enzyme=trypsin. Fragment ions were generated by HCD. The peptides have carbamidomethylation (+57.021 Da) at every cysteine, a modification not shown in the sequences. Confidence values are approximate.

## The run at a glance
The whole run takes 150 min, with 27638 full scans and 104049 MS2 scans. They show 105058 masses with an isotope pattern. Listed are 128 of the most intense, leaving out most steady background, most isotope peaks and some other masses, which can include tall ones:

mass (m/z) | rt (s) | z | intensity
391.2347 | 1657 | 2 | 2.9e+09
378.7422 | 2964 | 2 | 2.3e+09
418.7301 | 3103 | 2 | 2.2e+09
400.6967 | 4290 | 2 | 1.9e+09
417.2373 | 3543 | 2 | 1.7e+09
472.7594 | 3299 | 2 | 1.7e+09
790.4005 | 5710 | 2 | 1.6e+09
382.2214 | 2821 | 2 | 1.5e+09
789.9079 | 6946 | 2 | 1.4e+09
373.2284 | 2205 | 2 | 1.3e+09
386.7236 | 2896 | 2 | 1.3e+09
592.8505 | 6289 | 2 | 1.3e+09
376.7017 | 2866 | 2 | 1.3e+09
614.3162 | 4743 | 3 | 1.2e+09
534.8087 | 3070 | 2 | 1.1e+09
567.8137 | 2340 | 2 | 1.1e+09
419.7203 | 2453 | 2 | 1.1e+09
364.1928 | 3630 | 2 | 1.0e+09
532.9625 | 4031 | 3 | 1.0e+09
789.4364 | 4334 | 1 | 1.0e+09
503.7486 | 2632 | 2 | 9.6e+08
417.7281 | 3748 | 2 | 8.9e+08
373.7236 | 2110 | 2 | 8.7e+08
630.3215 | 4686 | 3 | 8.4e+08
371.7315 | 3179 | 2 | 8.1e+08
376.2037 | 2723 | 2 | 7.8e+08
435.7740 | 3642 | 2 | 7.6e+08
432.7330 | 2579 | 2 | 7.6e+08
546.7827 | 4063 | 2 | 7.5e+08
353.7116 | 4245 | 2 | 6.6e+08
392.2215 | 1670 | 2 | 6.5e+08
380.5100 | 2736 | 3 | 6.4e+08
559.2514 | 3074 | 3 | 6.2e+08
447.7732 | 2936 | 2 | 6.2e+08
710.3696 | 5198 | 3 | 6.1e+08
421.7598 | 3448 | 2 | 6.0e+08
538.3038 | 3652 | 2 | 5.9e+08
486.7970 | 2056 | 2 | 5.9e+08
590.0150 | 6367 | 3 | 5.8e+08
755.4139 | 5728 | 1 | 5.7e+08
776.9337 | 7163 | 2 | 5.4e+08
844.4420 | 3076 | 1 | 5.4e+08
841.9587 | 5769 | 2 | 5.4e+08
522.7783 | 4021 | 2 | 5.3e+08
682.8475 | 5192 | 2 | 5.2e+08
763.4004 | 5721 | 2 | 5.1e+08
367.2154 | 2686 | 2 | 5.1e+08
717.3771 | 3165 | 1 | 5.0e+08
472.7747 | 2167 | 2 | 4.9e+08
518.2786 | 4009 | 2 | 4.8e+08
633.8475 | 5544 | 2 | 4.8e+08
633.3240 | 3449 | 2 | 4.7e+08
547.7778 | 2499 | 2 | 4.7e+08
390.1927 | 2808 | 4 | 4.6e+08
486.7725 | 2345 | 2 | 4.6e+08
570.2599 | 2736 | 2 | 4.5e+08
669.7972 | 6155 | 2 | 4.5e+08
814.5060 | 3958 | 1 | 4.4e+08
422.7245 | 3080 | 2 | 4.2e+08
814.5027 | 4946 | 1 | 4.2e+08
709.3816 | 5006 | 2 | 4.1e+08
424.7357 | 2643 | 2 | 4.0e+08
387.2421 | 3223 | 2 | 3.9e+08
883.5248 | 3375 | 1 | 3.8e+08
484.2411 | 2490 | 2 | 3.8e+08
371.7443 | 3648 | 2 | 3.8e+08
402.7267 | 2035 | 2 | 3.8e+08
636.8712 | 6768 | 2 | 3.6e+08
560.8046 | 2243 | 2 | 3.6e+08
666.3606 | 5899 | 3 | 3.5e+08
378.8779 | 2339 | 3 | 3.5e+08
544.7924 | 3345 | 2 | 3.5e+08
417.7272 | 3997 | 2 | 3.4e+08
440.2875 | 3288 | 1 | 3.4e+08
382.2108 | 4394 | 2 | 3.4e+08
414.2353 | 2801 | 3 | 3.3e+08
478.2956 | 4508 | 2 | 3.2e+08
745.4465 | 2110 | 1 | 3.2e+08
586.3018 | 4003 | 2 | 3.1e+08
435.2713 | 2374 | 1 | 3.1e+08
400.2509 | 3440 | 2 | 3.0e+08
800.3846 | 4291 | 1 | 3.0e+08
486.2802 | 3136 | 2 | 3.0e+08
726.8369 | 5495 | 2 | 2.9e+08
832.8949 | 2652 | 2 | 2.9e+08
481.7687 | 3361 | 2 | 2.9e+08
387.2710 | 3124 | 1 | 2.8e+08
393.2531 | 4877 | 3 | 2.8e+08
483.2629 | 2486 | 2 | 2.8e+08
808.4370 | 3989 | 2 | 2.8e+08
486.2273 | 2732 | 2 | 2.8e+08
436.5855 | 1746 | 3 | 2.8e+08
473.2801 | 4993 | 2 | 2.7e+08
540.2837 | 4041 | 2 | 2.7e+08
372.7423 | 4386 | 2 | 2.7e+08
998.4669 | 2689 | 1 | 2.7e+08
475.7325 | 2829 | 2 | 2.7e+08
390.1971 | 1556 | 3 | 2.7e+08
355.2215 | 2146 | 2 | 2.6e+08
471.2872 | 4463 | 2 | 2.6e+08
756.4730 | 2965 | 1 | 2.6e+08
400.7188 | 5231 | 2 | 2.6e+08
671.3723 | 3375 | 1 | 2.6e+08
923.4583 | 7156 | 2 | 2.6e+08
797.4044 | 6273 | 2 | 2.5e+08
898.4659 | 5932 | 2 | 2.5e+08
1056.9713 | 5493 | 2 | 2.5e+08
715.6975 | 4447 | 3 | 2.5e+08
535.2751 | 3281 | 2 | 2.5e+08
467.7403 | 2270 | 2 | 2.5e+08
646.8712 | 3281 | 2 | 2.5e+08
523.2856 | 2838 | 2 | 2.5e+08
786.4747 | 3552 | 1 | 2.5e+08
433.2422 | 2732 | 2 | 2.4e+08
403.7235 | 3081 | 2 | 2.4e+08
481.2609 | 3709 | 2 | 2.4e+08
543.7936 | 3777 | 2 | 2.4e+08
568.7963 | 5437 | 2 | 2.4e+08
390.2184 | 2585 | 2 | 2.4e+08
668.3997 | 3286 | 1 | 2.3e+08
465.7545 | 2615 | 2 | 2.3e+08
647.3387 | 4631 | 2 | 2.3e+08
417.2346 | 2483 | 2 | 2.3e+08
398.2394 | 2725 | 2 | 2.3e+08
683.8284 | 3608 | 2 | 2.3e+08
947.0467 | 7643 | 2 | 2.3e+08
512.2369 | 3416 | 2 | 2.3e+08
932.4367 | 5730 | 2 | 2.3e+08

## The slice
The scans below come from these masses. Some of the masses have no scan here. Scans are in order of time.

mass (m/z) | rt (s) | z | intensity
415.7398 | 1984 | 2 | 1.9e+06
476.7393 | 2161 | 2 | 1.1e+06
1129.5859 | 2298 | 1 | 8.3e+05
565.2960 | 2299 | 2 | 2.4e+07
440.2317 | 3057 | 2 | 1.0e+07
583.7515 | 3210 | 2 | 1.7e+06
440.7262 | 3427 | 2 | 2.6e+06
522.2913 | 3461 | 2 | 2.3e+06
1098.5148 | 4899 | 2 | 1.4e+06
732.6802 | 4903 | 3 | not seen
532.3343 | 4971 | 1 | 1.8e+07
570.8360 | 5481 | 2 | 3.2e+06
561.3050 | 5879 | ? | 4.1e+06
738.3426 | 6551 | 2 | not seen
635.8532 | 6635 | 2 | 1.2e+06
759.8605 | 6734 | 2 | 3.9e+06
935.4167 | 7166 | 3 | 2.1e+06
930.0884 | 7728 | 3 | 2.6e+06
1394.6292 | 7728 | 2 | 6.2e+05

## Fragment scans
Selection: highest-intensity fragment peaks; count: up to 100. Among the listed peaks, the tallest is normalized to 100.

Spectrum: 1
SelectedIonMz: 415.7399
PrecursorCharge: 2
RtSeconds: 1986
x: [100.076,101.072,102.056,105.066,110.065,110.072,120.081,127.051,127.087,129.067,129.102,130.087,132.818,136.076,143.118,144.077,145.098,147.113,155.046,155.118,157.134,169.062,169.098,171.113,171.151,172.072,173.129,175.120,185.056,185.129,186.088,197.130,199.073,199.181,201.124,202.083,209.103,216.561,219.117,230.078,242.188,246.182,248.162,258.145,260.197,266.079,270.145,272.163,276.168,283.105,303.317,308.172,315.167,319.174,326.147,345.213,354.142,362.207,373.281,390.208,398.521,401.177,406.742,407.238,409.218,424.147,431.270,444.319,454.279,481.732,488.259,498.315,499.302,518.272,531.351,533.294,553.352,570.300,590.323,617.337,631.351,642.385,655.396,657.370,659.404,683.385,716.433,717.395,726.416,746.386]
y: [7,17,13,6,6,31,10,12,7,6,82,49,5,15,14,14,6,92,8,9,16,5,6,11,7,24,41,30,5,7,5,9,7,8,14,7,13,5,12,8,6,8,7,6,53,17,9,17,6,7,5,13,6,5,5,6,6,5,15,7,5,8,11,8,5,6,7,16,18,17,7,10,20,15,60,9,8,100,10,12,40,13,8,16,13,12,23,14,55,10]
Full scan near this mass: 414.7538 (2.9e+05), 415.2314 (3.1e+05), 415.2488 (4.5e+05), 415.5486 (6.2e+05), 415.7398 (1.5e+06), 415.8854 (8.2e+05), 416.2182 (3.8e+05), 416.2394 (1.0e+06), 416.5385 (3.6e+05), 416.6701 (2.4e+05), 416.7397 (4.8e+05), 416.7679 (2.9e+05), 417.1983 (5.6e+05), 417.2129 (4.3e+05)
Peptide call: NGQSALIK (99%)
Explained peaks: {"101.072": "immonium Q", "129.102": "y1-H2O", "130.087": "y1-NH3", "144.077": "a2", "147.113": "y1", "155.046": "b2-NH3", "172.072": "b2", "242.188": "y2-H2O", "260.197": "y2", "272.163": "SAL internal", "283.105": "b3-NH3", "373.281": "y3", "444.319": "y4", "531.351": "y5", "642.385": "y6-NH3", "659.404": "y6", "716.433": "y7"}

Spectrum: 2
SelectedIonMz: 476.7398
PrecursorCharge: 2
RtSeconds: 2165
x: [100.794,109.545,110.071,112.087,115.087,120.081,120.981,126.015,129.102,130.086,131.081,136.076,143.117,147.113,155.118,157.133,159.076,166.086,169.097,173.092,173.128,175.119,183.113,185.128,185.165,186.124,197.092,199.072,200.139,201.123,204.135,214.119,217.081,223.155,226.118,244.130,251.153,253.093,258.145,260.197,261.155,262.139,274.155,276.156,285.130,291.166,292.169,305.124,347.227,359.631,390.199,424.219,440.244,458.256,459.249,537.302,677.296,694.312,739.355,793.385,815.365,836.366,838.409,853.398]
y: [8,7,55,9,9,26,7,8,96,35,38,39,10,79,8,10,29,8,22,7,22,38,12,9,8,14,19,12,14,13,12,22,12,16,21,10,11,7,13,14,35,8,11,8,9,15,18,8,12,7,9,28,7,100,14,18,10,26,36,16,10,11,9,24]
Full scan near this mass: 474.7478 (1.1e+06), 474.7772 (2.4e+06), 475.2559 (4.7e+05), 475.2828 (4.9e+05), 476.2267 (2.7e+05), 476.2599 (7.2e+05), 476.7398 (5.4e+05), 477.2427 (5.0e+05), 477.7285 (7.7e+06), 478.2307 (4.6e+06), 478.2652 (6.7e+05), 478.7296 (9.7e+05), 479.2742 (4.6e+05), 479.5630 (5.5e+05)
Peptide call: VNSDLYNK (95%)
Explained peaks: {"129.102": "y1-H2O", "130.086": "y1-NH3", "136.076": "immonium Y", "147.113": "y1", "186.124": "a2", "197.092": "b2-NH3", "214.119": "b2", "244.130": "y2-NH3", "261.155": "y2", "424.219": "y3", "537.302": "y4", "739.355": "y6", "836.366": "y7-NH3", "853.398": "y7"}

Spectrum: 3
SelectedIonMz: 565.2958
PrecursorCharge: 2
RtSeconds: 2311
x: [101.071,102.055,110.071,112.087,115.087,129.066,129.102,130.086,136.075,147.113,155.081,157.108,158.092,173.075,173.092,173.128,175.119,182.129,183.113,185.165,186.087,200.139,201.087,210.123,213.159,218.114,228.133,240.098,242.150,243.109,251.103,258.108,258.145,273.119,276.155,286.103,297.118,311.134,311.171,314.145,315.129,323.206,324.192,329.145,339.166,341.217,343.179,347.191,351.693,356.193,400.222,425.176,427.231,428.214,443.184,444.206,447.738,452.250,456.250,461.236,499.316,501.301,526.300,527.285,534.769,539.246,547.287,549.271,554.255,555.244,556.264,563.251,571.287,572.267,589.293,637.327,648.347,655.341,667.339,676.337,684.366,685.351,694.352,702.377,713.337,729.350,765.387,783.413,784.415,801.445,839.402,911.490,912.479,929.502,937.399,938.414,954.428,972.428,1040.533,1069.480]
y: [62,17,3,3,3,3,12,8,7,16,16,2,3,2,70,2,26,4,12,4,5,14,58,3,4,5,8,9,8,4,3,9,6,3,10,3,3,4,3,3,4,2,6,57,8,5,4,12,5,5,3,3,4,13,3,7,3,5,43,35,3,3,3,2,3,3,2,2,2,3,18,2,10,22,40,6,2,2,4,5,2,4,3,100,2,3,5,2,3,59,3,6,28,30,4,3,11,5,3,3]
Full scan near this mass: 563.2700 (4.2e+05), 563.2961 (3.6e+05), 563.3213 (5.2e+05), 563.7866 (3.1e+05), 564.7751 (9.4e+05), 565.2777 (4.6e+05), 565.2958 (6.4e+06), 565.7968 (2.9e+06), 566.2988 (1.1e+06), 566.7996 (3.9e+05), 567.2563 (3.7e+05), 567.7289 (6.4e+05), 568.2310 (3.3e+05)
Peptide call: AEQVLQNAEK (99%)
Explained peaks: {"101.071": "immonium Q", "102.055": "immonium E", "129.102": "y1-H2O", "130.086": "y1-NH3", "147.113": "y1", "158.092": "NA-CO internal", "173.092": "a2", "185.165": "VL-CO internal", "186.087": "NA internal", "200.139": "QV-CO internal", "201.087": "b2", "213.159": "VL internal", "228.133": "QV internal", "240.098": "EQ-H2O internal", "242.150": "LQ internal", "243.109": "QN internal", "258.108": "EQ internal", "258.145": "y2-H2O", "276.155": "y2", "297.118": "NAE-H2O internal", "311.134": "b3-H2O", "314.145": "QNA internal", "315.129": "NAE internal", "329.145": "b3", "341.217": "QVL internal", "343.179": "y6-NH3++", "347.191": "y3", "351.693": "y6++", "356.193": "LQN internal", "427.231": "LQNA internal", "428.214": "b4", "444.206": "y4-NH3", "456.250": "y8-H2O++", "461.236": "y4", "571.287": "y5-H2O", "572.267": "y5-NH3", "589.293": "y5", "684.366": "y6-H2O", "685.351": "y6-NH3", "702.377": "y6", "765.387": "b7-H2O", "784.415": "y7-NH3", "801.445": "y7", "911.490": "y8-H2O", "912.479": "y8-NH3", "929.502": "y8", "1040.533": "y9-H2O"}

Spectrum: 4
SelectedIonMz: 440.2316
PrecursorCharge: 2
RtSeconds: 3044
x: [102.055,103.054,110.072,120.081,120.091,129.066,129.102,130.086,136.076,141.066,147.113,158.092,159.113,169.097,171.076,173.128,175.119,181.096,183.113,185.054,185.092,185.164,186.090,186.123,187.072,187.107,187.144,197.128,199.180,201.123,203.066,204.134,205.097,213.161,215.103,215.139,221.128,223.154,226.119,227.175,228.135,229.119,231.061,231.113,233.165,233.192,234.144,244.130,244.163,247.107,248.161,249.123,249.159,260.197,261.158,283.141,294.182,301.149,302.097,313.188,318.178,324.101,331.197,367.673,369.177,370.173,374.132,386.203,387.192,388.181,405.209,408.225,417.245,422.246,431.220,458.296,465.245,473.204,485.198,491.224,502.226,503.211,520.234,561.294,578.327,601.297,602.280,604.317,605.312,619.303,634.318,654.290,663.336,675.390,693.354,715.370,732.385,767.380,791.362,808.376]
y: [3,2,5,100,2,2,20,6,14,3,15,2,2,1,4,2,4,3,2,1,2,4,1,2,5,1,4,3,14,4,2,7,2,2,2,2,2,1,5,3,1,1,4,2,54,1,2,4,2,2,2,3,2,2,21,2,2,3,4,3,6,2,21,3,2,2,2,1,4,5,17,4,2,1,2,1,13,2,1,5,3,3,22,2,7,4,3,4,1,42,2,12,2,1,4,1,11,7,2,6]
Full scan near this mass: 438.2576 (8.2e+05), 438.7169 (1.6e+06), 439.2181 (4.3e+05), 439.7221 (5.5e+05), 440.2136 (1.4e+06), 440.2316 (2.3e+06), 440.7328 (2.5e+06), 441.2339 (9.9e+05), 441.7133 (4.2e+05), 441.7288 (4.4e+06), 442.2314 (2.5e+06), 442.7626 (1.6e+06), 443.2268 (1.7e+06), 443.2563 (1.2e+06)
Peptide call: FLVDSNGK (99%)
Explained peaks: {"120.081": "immonium F", "129.102": "y1-H2O", "130.086": "y1-NH3", "147.113": "y1", "185.054": "DS-H2O internal", "185.164": "LV-CO internal", "186.123": "y2-H2O", "187.107": "y2-NH3", "203.066": "DS internal", "204.134": "y2", "213.161": "LV internal", "215.103": "VD internal", "233.165": "a2", "261.158": "b2", "301.149": "y3-NH3", "318.178": "y3", "374.132": "DSNG internal", "388.181": "y4-NH3", "405.209": "y4", "502.226": "y5-H2O", "503.211": "y5-NH3", "520.234": "y5", "601.297": "y6-H2O", "602.280": "y6-NH3", "619.303": "y6", "732.385": "y7"}

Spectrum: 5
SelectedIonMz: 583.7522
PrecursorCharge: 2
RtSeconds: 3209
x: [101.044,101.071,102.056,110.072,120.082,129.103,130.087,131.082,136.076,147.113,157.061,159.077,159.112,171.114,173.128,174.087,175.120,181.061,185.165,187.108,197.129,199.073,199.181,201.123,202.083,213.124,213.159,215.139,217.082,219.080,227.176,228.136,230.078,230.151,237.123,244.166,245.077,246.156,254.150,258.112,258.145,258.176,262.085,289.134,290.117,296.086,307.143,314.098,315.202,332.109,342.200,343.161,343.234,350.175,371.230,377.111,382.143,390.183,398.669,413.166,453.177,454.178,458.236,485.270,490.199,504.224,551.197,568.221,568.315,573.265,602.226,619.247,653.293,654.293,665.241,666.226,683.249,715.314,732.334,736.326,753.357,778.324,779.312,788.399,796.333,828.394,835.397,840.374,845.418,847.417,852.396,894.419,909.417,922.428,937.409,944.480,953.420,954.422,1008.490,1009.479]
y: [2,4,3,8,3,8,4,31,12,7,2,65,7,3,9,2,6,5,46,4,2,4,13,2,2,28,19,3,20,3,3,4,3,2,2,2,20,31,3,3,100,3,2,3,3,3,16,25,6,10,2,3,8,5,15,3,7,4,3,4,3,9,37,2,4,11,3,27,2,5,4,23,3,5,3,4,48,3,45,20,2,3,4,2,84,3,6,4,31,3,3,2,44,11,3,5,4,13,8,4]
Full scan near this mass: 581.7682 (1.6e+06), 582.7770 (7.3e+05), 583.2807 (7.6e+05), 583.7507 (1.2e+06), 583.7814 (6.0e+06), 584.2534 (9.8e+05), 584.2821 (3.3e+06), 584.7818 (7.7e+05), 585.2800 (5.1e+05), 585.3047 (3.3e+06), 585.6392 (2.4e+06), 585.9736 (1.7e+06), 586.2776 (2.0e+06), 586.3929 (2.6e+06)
Peptide call: DESVYDPDAR (99%)
Explained peaks: {"102.056": "immonium E", "136.076": "immonium Y", "175.120": "y1", "217.082": "a2", "245.077": "b2", "246.156": "y2", "314.098": "b3-H2O", "332.109": "b3", "413.166": "b4-H2O", "458.236": "y4", "573.265": "y5", "736.326": "y6", "835.397": "y7", "922.428": "y8"}

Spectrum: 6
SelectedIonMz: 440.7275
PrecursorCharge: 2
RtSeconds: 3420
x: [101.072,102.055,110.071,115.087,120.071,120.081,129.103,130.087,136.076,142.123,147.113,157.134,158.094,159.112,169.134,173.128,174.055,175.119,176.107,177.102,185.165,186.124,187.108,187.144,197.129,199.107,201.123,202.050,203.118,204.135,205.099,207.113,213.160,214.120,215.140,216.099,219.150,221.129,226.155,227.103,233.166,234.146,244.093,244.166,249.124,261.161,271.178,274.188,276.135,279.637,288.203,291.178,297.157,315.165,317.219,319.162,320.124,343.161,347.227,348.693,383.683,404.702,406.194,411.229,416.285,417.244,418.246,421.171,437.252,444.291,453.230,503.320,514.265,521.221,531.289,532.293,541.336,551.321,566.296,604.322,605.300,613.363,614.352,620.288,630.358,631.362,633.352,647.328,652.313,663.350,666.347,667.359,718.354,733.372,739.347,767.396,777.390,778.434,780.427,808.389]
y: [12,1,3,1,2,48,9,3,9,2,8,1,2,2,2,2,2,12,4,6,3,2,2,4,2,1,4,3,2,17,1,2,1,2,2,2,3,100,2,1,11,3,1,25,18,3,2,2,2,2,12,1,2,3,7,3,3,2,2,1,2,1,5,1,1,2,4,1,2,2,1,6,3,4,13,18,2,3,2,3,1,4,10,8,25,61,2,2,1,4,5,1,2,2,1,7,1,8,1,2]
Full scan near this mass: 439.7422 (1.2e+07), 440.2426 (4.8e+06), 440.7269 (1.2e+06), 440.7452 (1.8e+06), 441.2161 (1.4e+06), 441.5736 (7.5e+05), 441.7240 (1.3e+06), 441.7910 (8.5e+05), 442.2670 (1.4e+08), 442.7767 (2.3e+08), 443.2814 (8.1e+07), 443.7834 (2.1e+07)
Against scan 4, the neutral mass is about 0.99 Da heavier. Shared peaks include that scan's b2, y1 and y2. Shifted by that mass: that scan's y3 to 319.162, y4 to 406.194, y5 to 521.221, y6 to 620.288, y7 to 733.372.
Peptide call: FLVDSN(+0.98)GK (90%)
Explained peaks: {"120.081": "immonium F", "129.103": "y1-H2O", "130.087": "y1-NH3", "147.113": "y1", "186.124": "y2-H2O", "187.108": "y2-NH3", "204.135": "y2", "233.166": "a2", "261.161": "b2", "319.162": "y3", "406.194": "y4", "521.221": "y5", "620.288": "y6", "733.372": "y7"}

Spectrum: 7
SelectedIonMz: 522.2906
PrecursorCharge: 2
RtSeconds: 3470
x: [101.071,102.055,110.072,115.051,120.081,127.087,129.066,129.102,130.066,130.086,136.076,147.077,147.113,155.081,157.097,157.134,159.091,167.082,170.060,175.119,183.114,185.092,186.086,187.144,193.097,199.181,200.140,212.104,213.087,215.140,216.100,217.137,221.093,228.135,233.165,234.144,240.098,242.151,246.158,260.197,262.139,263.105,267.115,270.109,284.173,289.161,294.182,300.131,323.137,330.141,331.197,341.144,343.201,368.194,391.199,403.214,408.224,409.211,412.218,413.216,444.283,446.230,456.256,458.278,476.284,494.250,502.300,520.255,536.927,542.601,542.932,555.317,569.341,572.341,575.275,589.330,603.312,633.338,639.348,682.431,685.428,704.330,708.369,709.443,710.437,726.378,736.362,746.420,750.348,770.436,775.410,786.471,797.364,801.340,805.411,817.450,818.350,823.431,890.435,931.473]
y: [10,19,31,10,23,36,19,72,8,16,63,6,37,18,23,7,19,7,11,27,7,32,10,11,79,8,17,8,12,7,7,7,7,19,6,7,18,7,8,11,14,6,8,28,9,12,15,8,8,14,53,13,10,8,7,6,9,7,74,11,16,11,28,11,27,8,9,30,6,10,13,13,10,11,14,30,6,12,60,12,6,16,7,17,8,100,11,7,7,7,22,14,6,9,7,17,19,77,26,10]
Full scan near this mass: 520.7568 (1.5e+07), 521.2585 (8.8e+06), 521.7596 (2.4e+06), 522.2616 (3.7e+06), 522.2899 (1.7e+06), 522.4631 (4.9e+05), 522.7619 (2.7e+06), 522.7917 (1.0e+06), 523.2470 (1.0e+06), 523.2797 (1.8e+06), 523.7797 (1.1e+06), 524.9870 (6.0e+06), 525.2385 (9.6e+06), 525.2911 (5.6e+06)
Peptide call: EQTIQLPSK (90%)
Explained peaks: {"101.071": "immonium Q", "102.055": "a1", "129.102": "y1-H2O", "130.086": "y1-NH3", "147.113": "y1", "234.144": "y2", "240.098": "b2-H2O", "331.197": "y3", "341.144": "b3-H2O", "444.283": "y4", "555.317": "y5-NH3", "572.341": "y5", "685.428": "y6", "786.471": "y7"}

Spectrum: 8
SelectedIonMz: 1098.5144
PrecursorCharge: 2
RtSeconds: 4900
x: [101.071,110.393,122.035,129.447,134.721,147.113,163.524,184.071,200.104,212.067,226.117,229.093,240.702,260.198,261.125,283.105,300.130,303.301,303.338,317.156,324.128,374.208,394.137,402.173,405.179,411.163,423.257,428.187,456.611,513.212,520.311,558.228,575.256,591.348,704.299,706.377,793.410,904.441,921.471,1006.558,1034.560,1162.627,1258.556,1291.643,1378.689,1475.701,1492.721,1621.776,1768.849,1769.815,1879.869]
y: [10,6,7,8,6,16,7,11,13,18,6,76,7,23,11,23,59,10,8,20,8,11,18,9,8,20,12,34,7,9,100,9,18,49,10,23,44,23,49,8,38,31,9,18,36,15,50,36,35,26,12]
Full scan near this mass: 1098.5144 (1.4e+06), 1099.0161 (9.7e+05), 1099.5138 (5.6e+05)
Peptide call: NNAQFENSEQIQSDAPYLK (99%)
Explained peaks: {"101.071": "immonium Q", "147.113": "y1", "200.104": "AQ internal", "212.067": "b2-NH3", "229.093": "b2", "260.198": "y2", "261.125": "PY internal", "283.105": "b3-NH3", "300.130": "b3", "374.208": "PYL internal", "405.179": "QFE internal", "411.163": "b4-NH3", "423.257": "y3", "428.187": "b4", "520.311": "y4", "558.228": "b5-NH3", "575.256": "b5", "591.348": "y5", "704.299": "b6", "706.377": "y6", "793.410": "y7", "904.441": "y8-NH3", "921.471": "y8", "1034.560": "y9", "1162.627": "y10", "1258.556": "b11-NH3", "1291.643": "y11", "1378.689": "y12", "1475.701": "y13-NH3", "1492.721": "y13", "1621.776": "y14", "1768.849": "y15", "1879.869": "y16-NH3"}

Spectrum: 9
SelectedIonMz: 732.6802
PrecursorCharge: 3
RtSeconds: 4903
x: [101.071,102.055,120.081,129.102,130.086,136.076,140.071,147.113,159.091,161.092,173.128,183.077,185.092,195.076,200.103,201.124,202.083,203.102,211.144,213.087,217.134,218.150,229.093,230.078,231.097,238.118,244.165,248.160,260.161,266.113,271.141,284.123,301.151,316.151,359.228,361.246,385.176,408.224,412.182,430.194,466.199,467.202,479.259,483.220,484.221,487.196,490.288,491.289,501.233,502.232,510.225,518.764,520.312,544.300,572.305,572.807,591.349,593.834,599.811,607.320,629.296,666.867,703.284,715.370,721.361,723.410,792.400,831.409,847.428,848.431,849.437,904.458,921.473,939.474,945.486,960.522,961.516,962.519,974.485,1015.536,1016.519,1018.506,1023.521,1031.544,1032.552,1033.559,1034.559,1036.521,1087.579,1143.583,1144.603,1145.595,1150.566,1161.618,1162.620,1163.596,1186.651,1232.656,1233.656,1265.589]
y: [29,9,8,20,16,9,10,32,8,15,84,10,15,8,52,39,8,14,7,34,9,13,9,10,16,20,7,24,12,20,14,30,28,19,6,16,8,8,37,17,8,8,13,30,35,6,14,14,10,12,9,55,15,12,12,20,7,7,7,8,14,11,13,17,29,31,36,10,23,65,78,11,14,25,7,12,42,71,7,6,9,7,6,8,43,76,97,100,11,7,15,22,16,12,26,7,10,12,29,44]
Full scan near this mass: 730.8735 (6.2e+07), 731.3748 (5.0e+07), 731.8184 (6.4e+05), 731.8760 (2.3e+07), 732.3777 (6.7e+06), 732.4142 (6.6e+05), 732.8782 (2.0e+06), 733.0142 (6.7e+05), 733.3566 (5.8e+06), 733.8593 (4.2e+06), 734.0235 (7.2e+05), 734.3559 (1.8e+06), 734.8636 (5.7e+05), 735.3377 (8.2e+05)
Same neutral mass as scan 8, in a different charge state and at about the same time. Recurring here: that scan's b2, y1, y4, y5, y8, y9 and y10.
Peptide call: NNAQFENSEQIQSDAPYLK (90%)
Explained peaks: {"101.071": "immonium Q", "102.055": "immonium E", "120.081": "immonium F", "129.102": "y1-H2O", "130.086": "y1-NH3", "136.076": "immonium Y", "147.113": "y1", "229.093": "b2", "520.312": "y4", "572.807": "y10-H2O++", "591.349": "y5", "921.473": "y8", "1034.559": "y9", "1144.603": "y10-H2O", "1145.595": "y10-NH3", "1162.620": "y10"}

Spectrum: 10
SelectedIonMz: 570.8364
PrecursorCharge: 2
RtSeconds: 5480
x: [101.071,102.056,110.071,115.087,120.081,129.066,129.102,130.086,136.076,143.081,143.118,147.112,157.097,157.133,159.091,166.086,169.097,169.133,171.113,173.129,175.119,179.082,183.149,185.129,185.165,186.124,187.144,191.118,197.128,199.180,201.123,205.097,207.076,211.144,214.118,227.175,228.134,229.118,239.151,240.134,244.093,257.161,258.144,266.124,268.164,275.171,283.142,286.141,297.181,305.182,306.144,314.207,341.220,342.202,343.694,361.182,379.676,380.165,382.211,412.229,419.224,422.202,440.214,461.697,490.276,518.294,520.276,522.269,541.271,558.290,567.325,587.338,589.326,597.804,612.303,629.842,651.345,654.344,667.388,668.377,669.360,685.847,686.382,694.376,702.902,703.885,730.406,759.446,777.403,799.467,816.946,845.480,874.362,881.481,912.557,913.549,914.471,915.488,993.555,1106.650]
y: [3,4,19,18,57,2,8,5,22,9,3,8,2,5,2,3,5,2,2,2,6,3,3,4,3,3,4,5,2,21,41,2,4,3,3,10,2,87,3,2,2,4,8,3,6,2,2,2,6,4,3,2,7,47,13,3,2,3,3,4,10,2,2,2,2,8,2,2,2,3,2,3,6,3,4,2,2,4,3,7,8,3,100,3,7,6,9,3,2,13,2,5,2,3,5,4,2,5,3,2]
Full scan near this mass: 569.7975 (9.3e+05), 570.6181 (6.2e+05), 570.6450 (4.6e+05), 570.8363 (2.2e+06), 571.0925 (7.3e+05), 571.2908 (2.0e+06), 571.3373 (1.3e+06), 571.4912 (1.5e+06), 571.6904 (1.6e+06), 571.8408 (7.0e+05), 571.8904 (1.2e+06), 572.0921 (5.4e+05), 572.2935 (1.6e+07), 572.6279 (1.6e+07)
Peptide call: DLLIPAVNGTK (99%)
Explained peaks: {"129.102": "y1-H2O", "130.086": "y1-NH3", "143.118": "AV-CO internal", "147.112": "y1", "169.097": "PA internal", "171.113": "AV internal", "183.149": "IP-CO internal", "186.124": "VN-CO internal", "199.180": "LL-CO internal", "201.123": "a2", "211.144": "IP internal", "214.118": "VN internal", "227.175": "LL internal", "229.118": "b2", "268.164": "PAV internal", "305.182": "y3", "314.207": "a3", "342.202": "b3", "343.694": "y7++", "382.211": "PAVN internal", "419.224": "y4", "518.294": "y5", "589.326": "y6", "668.377": "y7-H2O", "669.360": "y7-NH3", "686.382": "y7", "799.467": "y8", "912.557": "y9"}

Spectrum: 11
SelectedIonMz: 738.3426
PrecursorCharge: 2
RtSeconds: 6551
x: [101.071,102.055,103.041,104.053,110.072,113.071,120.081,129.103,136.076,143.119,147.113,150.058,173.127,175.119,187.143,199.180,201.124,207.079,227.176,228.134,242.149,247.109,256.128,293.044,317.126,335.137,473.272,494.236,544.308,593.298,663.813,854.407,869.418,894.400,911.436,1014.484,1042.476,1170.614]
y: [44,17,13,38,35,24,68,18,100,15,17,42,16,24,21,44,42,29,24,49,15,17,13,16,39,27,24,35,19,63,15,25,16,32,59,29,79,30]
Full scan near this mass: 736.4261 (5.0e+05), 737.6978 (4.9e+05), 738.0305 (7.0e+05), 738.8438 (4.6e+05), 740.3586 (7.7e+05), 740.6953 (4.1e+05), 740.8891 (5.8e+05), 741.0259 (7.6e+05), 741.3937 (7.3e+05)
Peptide call: DLQHVNFGMVQGM (99%)
Explained peaks: {"101.071": "immonium Q", "104.053": "immonium M", "110.072": "immonium H", "120.081": "immonium F", "150.058": "y1", "201.124": "a2", "207.079": "y2", "228.134": "VQ internal", "242.149": "LQ internal", "317.126": "y3-H2O", "335.137": "y3", "494.236": "b4", "593.298": "b5", "663.813": "b12++", "854.407": "b7", "894.400": "b8-NH3", "911.436": "b8", "1014.484": "a9", "1042.476": "b9"}

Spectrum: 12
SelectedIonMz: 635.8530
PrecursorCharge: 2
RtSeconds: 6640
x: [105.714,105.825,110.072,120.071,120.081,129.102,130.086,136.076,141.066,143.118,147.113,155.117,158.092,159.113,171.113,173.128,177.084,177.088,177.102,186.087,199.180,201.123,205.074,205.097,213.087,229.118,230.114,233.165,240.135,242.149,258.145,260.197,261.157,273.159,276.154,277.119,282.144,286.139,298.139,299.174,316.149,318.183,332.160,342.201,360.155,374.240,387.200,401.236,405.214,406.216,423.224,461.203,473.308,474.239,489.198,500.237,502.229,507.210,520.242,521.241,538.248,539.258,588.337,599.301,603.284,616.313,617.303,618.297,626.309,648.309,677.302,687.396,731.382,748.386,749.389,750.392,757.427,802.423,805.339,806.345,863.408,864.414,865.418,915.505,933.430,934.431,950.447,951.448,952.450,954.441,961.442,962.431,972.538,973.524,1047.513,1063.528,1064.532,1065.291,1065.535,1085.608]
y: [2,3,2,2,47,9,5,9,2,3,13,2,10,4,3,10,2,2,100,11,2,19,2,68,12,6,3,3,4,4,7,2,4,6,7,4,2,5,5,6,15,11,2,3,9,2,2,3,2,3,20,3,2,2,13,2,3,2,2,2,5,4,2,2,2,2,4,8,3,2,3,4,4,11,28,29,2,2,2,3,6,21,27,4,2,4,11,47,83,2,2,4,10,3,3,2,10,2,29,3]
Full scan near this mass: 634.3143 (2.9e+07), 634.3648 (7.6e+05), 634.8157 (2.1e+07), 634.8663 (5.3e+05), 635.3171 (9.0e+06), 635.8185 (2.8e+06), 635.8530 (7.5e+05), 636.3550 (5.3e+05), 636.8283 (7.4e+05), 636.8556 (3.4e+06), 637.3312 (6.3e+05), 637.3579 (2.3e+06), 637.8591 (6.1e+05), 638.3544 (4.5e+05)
Peptide call: NAIGDIVDVLNK (90%)
Explained peaks: {"129.102": "y1-H2O", "130.086": "y1-NH3", "147.113": "y1", "158.092": "a2", "186.087": "b2", "261.157": "y2", "282.144": "b3-NH3", "299.174": "b3", "374.240": "y3", "473.308": "y4", "588.337": "y5", "687.396": "y6", "915.505": "y8", "972.538": "y9", "1085.608": "y10"}

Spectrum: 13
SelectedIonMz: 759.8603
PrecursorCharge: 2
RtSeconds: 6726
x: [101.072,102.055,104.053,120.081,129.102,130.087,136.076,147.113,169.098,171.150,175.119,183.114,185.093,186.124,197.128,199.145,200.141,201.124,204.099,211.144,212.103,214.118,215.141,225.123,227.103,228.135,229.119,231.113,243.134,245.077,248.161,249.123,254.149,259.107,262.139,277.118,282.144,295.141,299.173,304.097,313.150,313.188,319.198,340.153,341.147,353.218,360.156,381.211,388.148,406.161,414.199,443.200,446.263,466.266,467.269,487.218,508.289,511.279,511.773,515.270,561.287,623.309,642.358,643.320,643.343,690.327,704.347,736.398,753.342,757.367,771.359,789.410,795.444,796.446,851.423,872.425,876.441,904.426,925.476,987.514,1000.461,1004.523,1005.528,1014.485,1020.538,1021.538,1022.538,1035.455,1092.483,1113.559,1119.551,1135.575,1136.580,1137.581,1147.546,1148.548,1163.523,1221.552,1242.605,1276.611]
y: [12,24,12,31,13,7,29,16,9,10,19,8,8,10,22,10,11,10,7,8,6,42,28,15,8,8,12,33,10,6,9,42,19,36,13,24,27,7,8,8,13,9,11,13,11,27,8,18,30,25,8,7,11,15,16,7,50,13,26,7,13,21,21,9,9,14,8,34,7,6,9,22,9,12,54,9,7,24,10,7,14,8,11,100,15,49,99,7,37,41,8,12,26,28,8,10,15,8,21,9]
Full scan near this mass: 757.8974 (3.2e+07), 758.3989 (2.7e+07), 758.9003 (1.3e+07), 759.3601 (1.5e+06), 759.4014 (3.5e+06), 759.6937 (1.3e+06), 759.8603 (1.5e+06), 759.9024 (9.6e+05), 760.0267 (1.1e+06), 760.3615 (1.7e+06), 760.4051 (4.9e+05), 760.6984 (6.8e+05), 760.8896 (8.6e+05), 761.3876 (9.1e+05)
Peptide call: EFEVYDIDGLYR (99%)
Explained peaks: {"102.055": "a1", "120.081": "immonium F", "136.076": "immonium Y", "175.119": "y1", "249.123": "a2", "259.107": "b2-H2O", "277.118": "b2", "388.148": "b3-H2O", "406.161": "b3", "487.218": "b4-H2O", "508.289": "y4", "623.309": "y5", "736.398": "y6", "851.423": "y7", "1014.485": "y8", "1113.559": "y9", "1163.523": "b10-H2O", "1242.605": "y10"}
Probable second peptide in the scan: EIDPSQTTQLAGMDVEDALDK, 3+, precursor 759.36. Ions: y1 147.113, b2 243.134, y2 262.139, y4 446.263, y5 561.287, y6 690.327, y8 904.426, b9 1000.461, y10 1092.483, y12 1276.611

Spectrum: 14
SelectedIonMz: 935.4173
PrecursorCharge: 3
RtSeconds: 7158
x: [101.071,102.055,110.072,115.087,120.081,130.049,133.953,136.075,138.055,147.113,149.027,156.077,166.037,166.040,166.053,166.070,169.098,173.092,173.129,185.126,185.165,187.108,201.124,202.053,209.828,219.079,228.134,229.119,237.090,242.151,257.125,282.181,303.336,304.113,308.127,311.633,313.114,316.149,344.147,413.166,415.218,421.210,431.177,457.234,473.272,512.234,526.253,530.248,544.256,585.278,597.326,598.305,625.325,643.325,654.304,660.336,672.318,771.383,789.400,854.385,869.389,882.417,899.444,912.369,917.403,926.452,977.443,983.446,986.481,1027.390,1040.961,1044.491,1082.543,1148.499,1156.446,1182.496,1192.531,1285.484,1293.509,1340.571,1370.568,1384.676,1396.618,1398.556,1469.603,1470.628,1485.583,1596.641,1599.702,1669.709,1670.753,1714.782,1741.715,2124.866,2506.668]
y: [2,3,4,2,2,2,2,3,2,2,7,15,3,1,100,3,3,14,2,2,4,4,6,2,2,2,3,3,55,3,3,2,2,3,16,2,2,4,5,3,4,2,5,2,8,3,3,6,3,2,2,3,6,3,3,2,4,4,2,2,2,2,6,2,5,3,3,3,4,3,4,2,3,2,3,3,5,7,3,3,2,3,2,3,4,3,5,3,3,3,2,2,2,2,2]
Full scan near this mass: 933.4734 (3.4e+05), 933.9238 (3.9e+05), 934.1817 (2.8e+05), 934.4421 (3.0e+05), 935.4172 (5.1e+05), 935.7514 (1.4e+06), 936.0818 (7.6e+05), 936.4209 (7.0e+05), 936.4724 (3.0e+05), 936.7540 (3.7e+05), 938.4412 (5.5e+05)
Peptide call: VSLDDLQQSIEEDEDHVQSTDIAAM(+15.99) (99%)
Explained peaks: {"101.071": "immonium Q", "102.055": "immonium E", "110.072": "immonium H", "166.053": "y1", "169.098": "b2-H2O", "173.092": "y2-CH4SO", "173.129": "SL-CO internal", "187.108": "b2", "201.124": "SL internal", "219.079": "y2-H2O", "228.134": "VQ internal", "229.119": "LD internal", "237.090": "y2", "242.151": "LQ internal", "257.125": "QQ internal", "282.181": "b3-H2O", "304.113": "STD internal", "308.127": "y3", "316.149": "SLD internal", "344.147": "LDD internal", "415.218": "b4", "421.210": "y4", "431.177": "SLDD internal", "512.234": "b5-H2O", "530.248": "b5", "625.325": "b6-H2O", "643.325": "b6", "771.383": "b7", "882.417": "b8-NH3", "899.444": "b8", "986.481": "b9", "1040.961": "b18++", "1082.543": "b10-NH3", "1192.531": "b21++"}

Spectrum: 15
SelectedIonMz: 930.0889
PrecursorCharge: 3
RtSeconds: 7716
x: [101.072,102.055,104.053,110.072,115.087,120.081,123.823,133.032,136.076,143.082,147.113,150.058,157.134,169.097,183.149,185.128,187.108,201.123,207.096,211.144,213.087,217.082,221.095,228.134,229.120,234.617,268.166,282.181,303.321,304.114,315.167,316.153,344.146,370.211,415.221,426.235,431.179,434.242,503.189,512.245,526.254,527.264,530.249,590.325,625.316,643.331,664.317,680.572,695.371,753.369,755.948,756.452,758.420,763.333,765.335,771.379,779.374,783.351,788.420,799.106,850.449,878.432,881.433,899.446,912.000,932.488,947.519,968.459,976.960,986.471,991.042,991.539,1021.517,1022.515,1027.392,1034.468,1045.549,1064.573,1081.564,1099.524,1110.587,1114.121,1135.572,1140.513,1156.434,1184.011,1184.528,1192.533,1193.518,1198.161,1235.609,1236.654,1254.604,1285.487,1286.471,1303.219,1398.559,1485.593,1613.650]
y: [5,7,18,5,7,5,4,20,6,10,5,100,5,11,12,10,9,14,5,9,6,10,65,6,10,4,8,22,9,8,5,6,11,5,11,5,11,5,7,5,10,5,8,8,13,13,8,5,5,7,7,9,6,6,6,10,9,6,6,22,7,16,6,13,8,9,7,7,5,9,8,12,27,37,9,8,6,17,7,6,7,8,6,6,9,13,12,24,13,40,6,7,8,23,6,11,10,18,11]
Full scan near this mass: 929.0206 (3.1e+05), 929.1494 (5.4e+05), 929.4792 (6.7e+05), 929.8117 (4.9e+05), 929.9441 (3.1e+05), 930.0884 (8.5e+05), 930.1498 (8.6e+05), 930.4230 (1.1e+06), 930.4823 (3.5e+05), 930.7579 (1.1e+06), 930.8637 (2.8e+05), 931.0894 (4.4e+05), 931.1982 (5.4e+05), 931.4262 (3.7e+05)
Against scan 14, this peptide measures about 15.99 Da lighter. The peaks in common include scan 14's b2, b4, b5, b6, b7, b8, b9 and b21++.
Peptide call: VSLDDLQQSIEEDEDHVQSTDIAAM (90%)
Explained peaks: {"101.072": "immonium Q", "102.055": "immonium E", "104.053": "immonium M", "110.072": "immonium H", "150.058": "y1", "169.097": "b2-H2O", "187.108": "b2", "221.095": "y2", "282.181": "b3-H2O", "304.114": "STD internal", "315.167": "VQS internal", "316.153": "SLD internal", "344.146": "LDD internal", "370.211": "LQQ internal", "415.221": "b4", "431.179": "SLDD internal", "512.245": "b5-H2O", "530.249": "b5", "625.316": "b6-H2O", "643.331": "b6", "753.369": "b7-H2O", "771.379": "b7", "881.433": "b8-H2O", "899.446": "b8", "968.459": "b9-H2O", "986.471": "b9", "1081.564": "b10-H2O", "1184.011": "b21-NH3++", "1192.533": "b21++"}

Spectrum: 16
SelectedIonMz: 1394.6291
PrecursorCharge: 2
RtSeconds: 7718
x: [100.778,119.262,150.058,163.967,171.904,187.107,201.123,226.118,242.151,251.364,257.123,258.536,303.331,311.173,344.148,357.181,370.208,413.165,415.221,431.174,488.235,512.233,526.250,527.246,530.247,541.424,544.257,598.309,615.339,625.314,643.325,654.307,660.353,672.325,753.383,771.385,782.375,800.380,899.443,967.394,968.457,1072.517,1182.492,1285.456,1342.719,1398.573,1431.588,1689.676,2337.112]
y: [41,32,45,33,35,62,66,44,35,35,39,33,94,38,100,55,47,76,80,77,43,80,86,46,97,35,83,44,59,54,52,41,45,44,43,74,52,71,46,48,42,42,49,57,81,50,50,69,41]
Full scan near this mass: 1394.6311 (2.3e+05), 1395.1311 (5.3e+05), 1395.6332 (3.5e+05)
Same neutral mass as scan 15, at another charge and at about the same time. The peaks in common include scan 15's b2, b4, b5, b6, b7, b8 and y1.
Peptide call: VSLDDLQQSIEEDEDHVQSTDIAAM (90%)
Explained peaks: {"150.058": "y1", "187.107": "b2", "370.208": "LQQ internal", "415.221": "b4", "431.174": "SLDD internal", "512.233": "b5-H2O", "530.247": "b5", "625.314": "b6-H2O", "643.325": "b6", "753.383": "b7-H2O", "771.385": "b7", "899.443": "b8", "968.457": "b9-H2O", "1072.517": "y10", "1431.588": "y13", "1689.676": "y15"}

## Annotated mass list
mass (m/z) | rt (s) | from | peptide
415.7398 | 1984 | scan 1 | NGQSALIK
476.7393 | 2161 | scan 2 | VNSDLYNK
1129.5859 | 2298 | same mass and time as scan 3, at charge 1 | AEQVLQNAEK
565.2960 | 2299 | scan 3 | AEQVLQNAEK
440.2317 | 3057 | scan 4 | FLVDSNGK
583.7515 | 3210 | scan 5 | DESVYDPDAR
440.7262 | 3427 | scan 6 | FLVDSN(+0.98)GK
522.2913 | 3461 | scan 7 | EQTIQLPSK
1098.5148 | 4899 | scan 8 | NNAQFENSEQIQSDAPYLK
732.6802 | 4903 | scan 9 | NNAQFENSEQIQSDAPYLK
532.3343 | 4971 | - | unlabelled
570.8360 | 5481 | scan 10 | DLLIPAVNGTK
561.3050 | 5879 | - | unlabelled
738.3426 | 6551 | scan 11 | DLQHVNFGMVQGM
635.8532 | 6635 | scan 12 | NAIGDIVDVLNK
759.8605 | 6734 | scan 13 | EFEVYDIDGLYR
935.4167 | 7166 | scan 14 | VSLDDLQQSIEEDEDHVQSTDIAAM(+15.99)
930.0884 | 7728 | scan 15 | VSLDDLQQSIEEDEDHVQSTDIAAM
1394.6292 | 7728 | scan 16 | VSLDDLQQSIEEDEDHVQSTDIAAM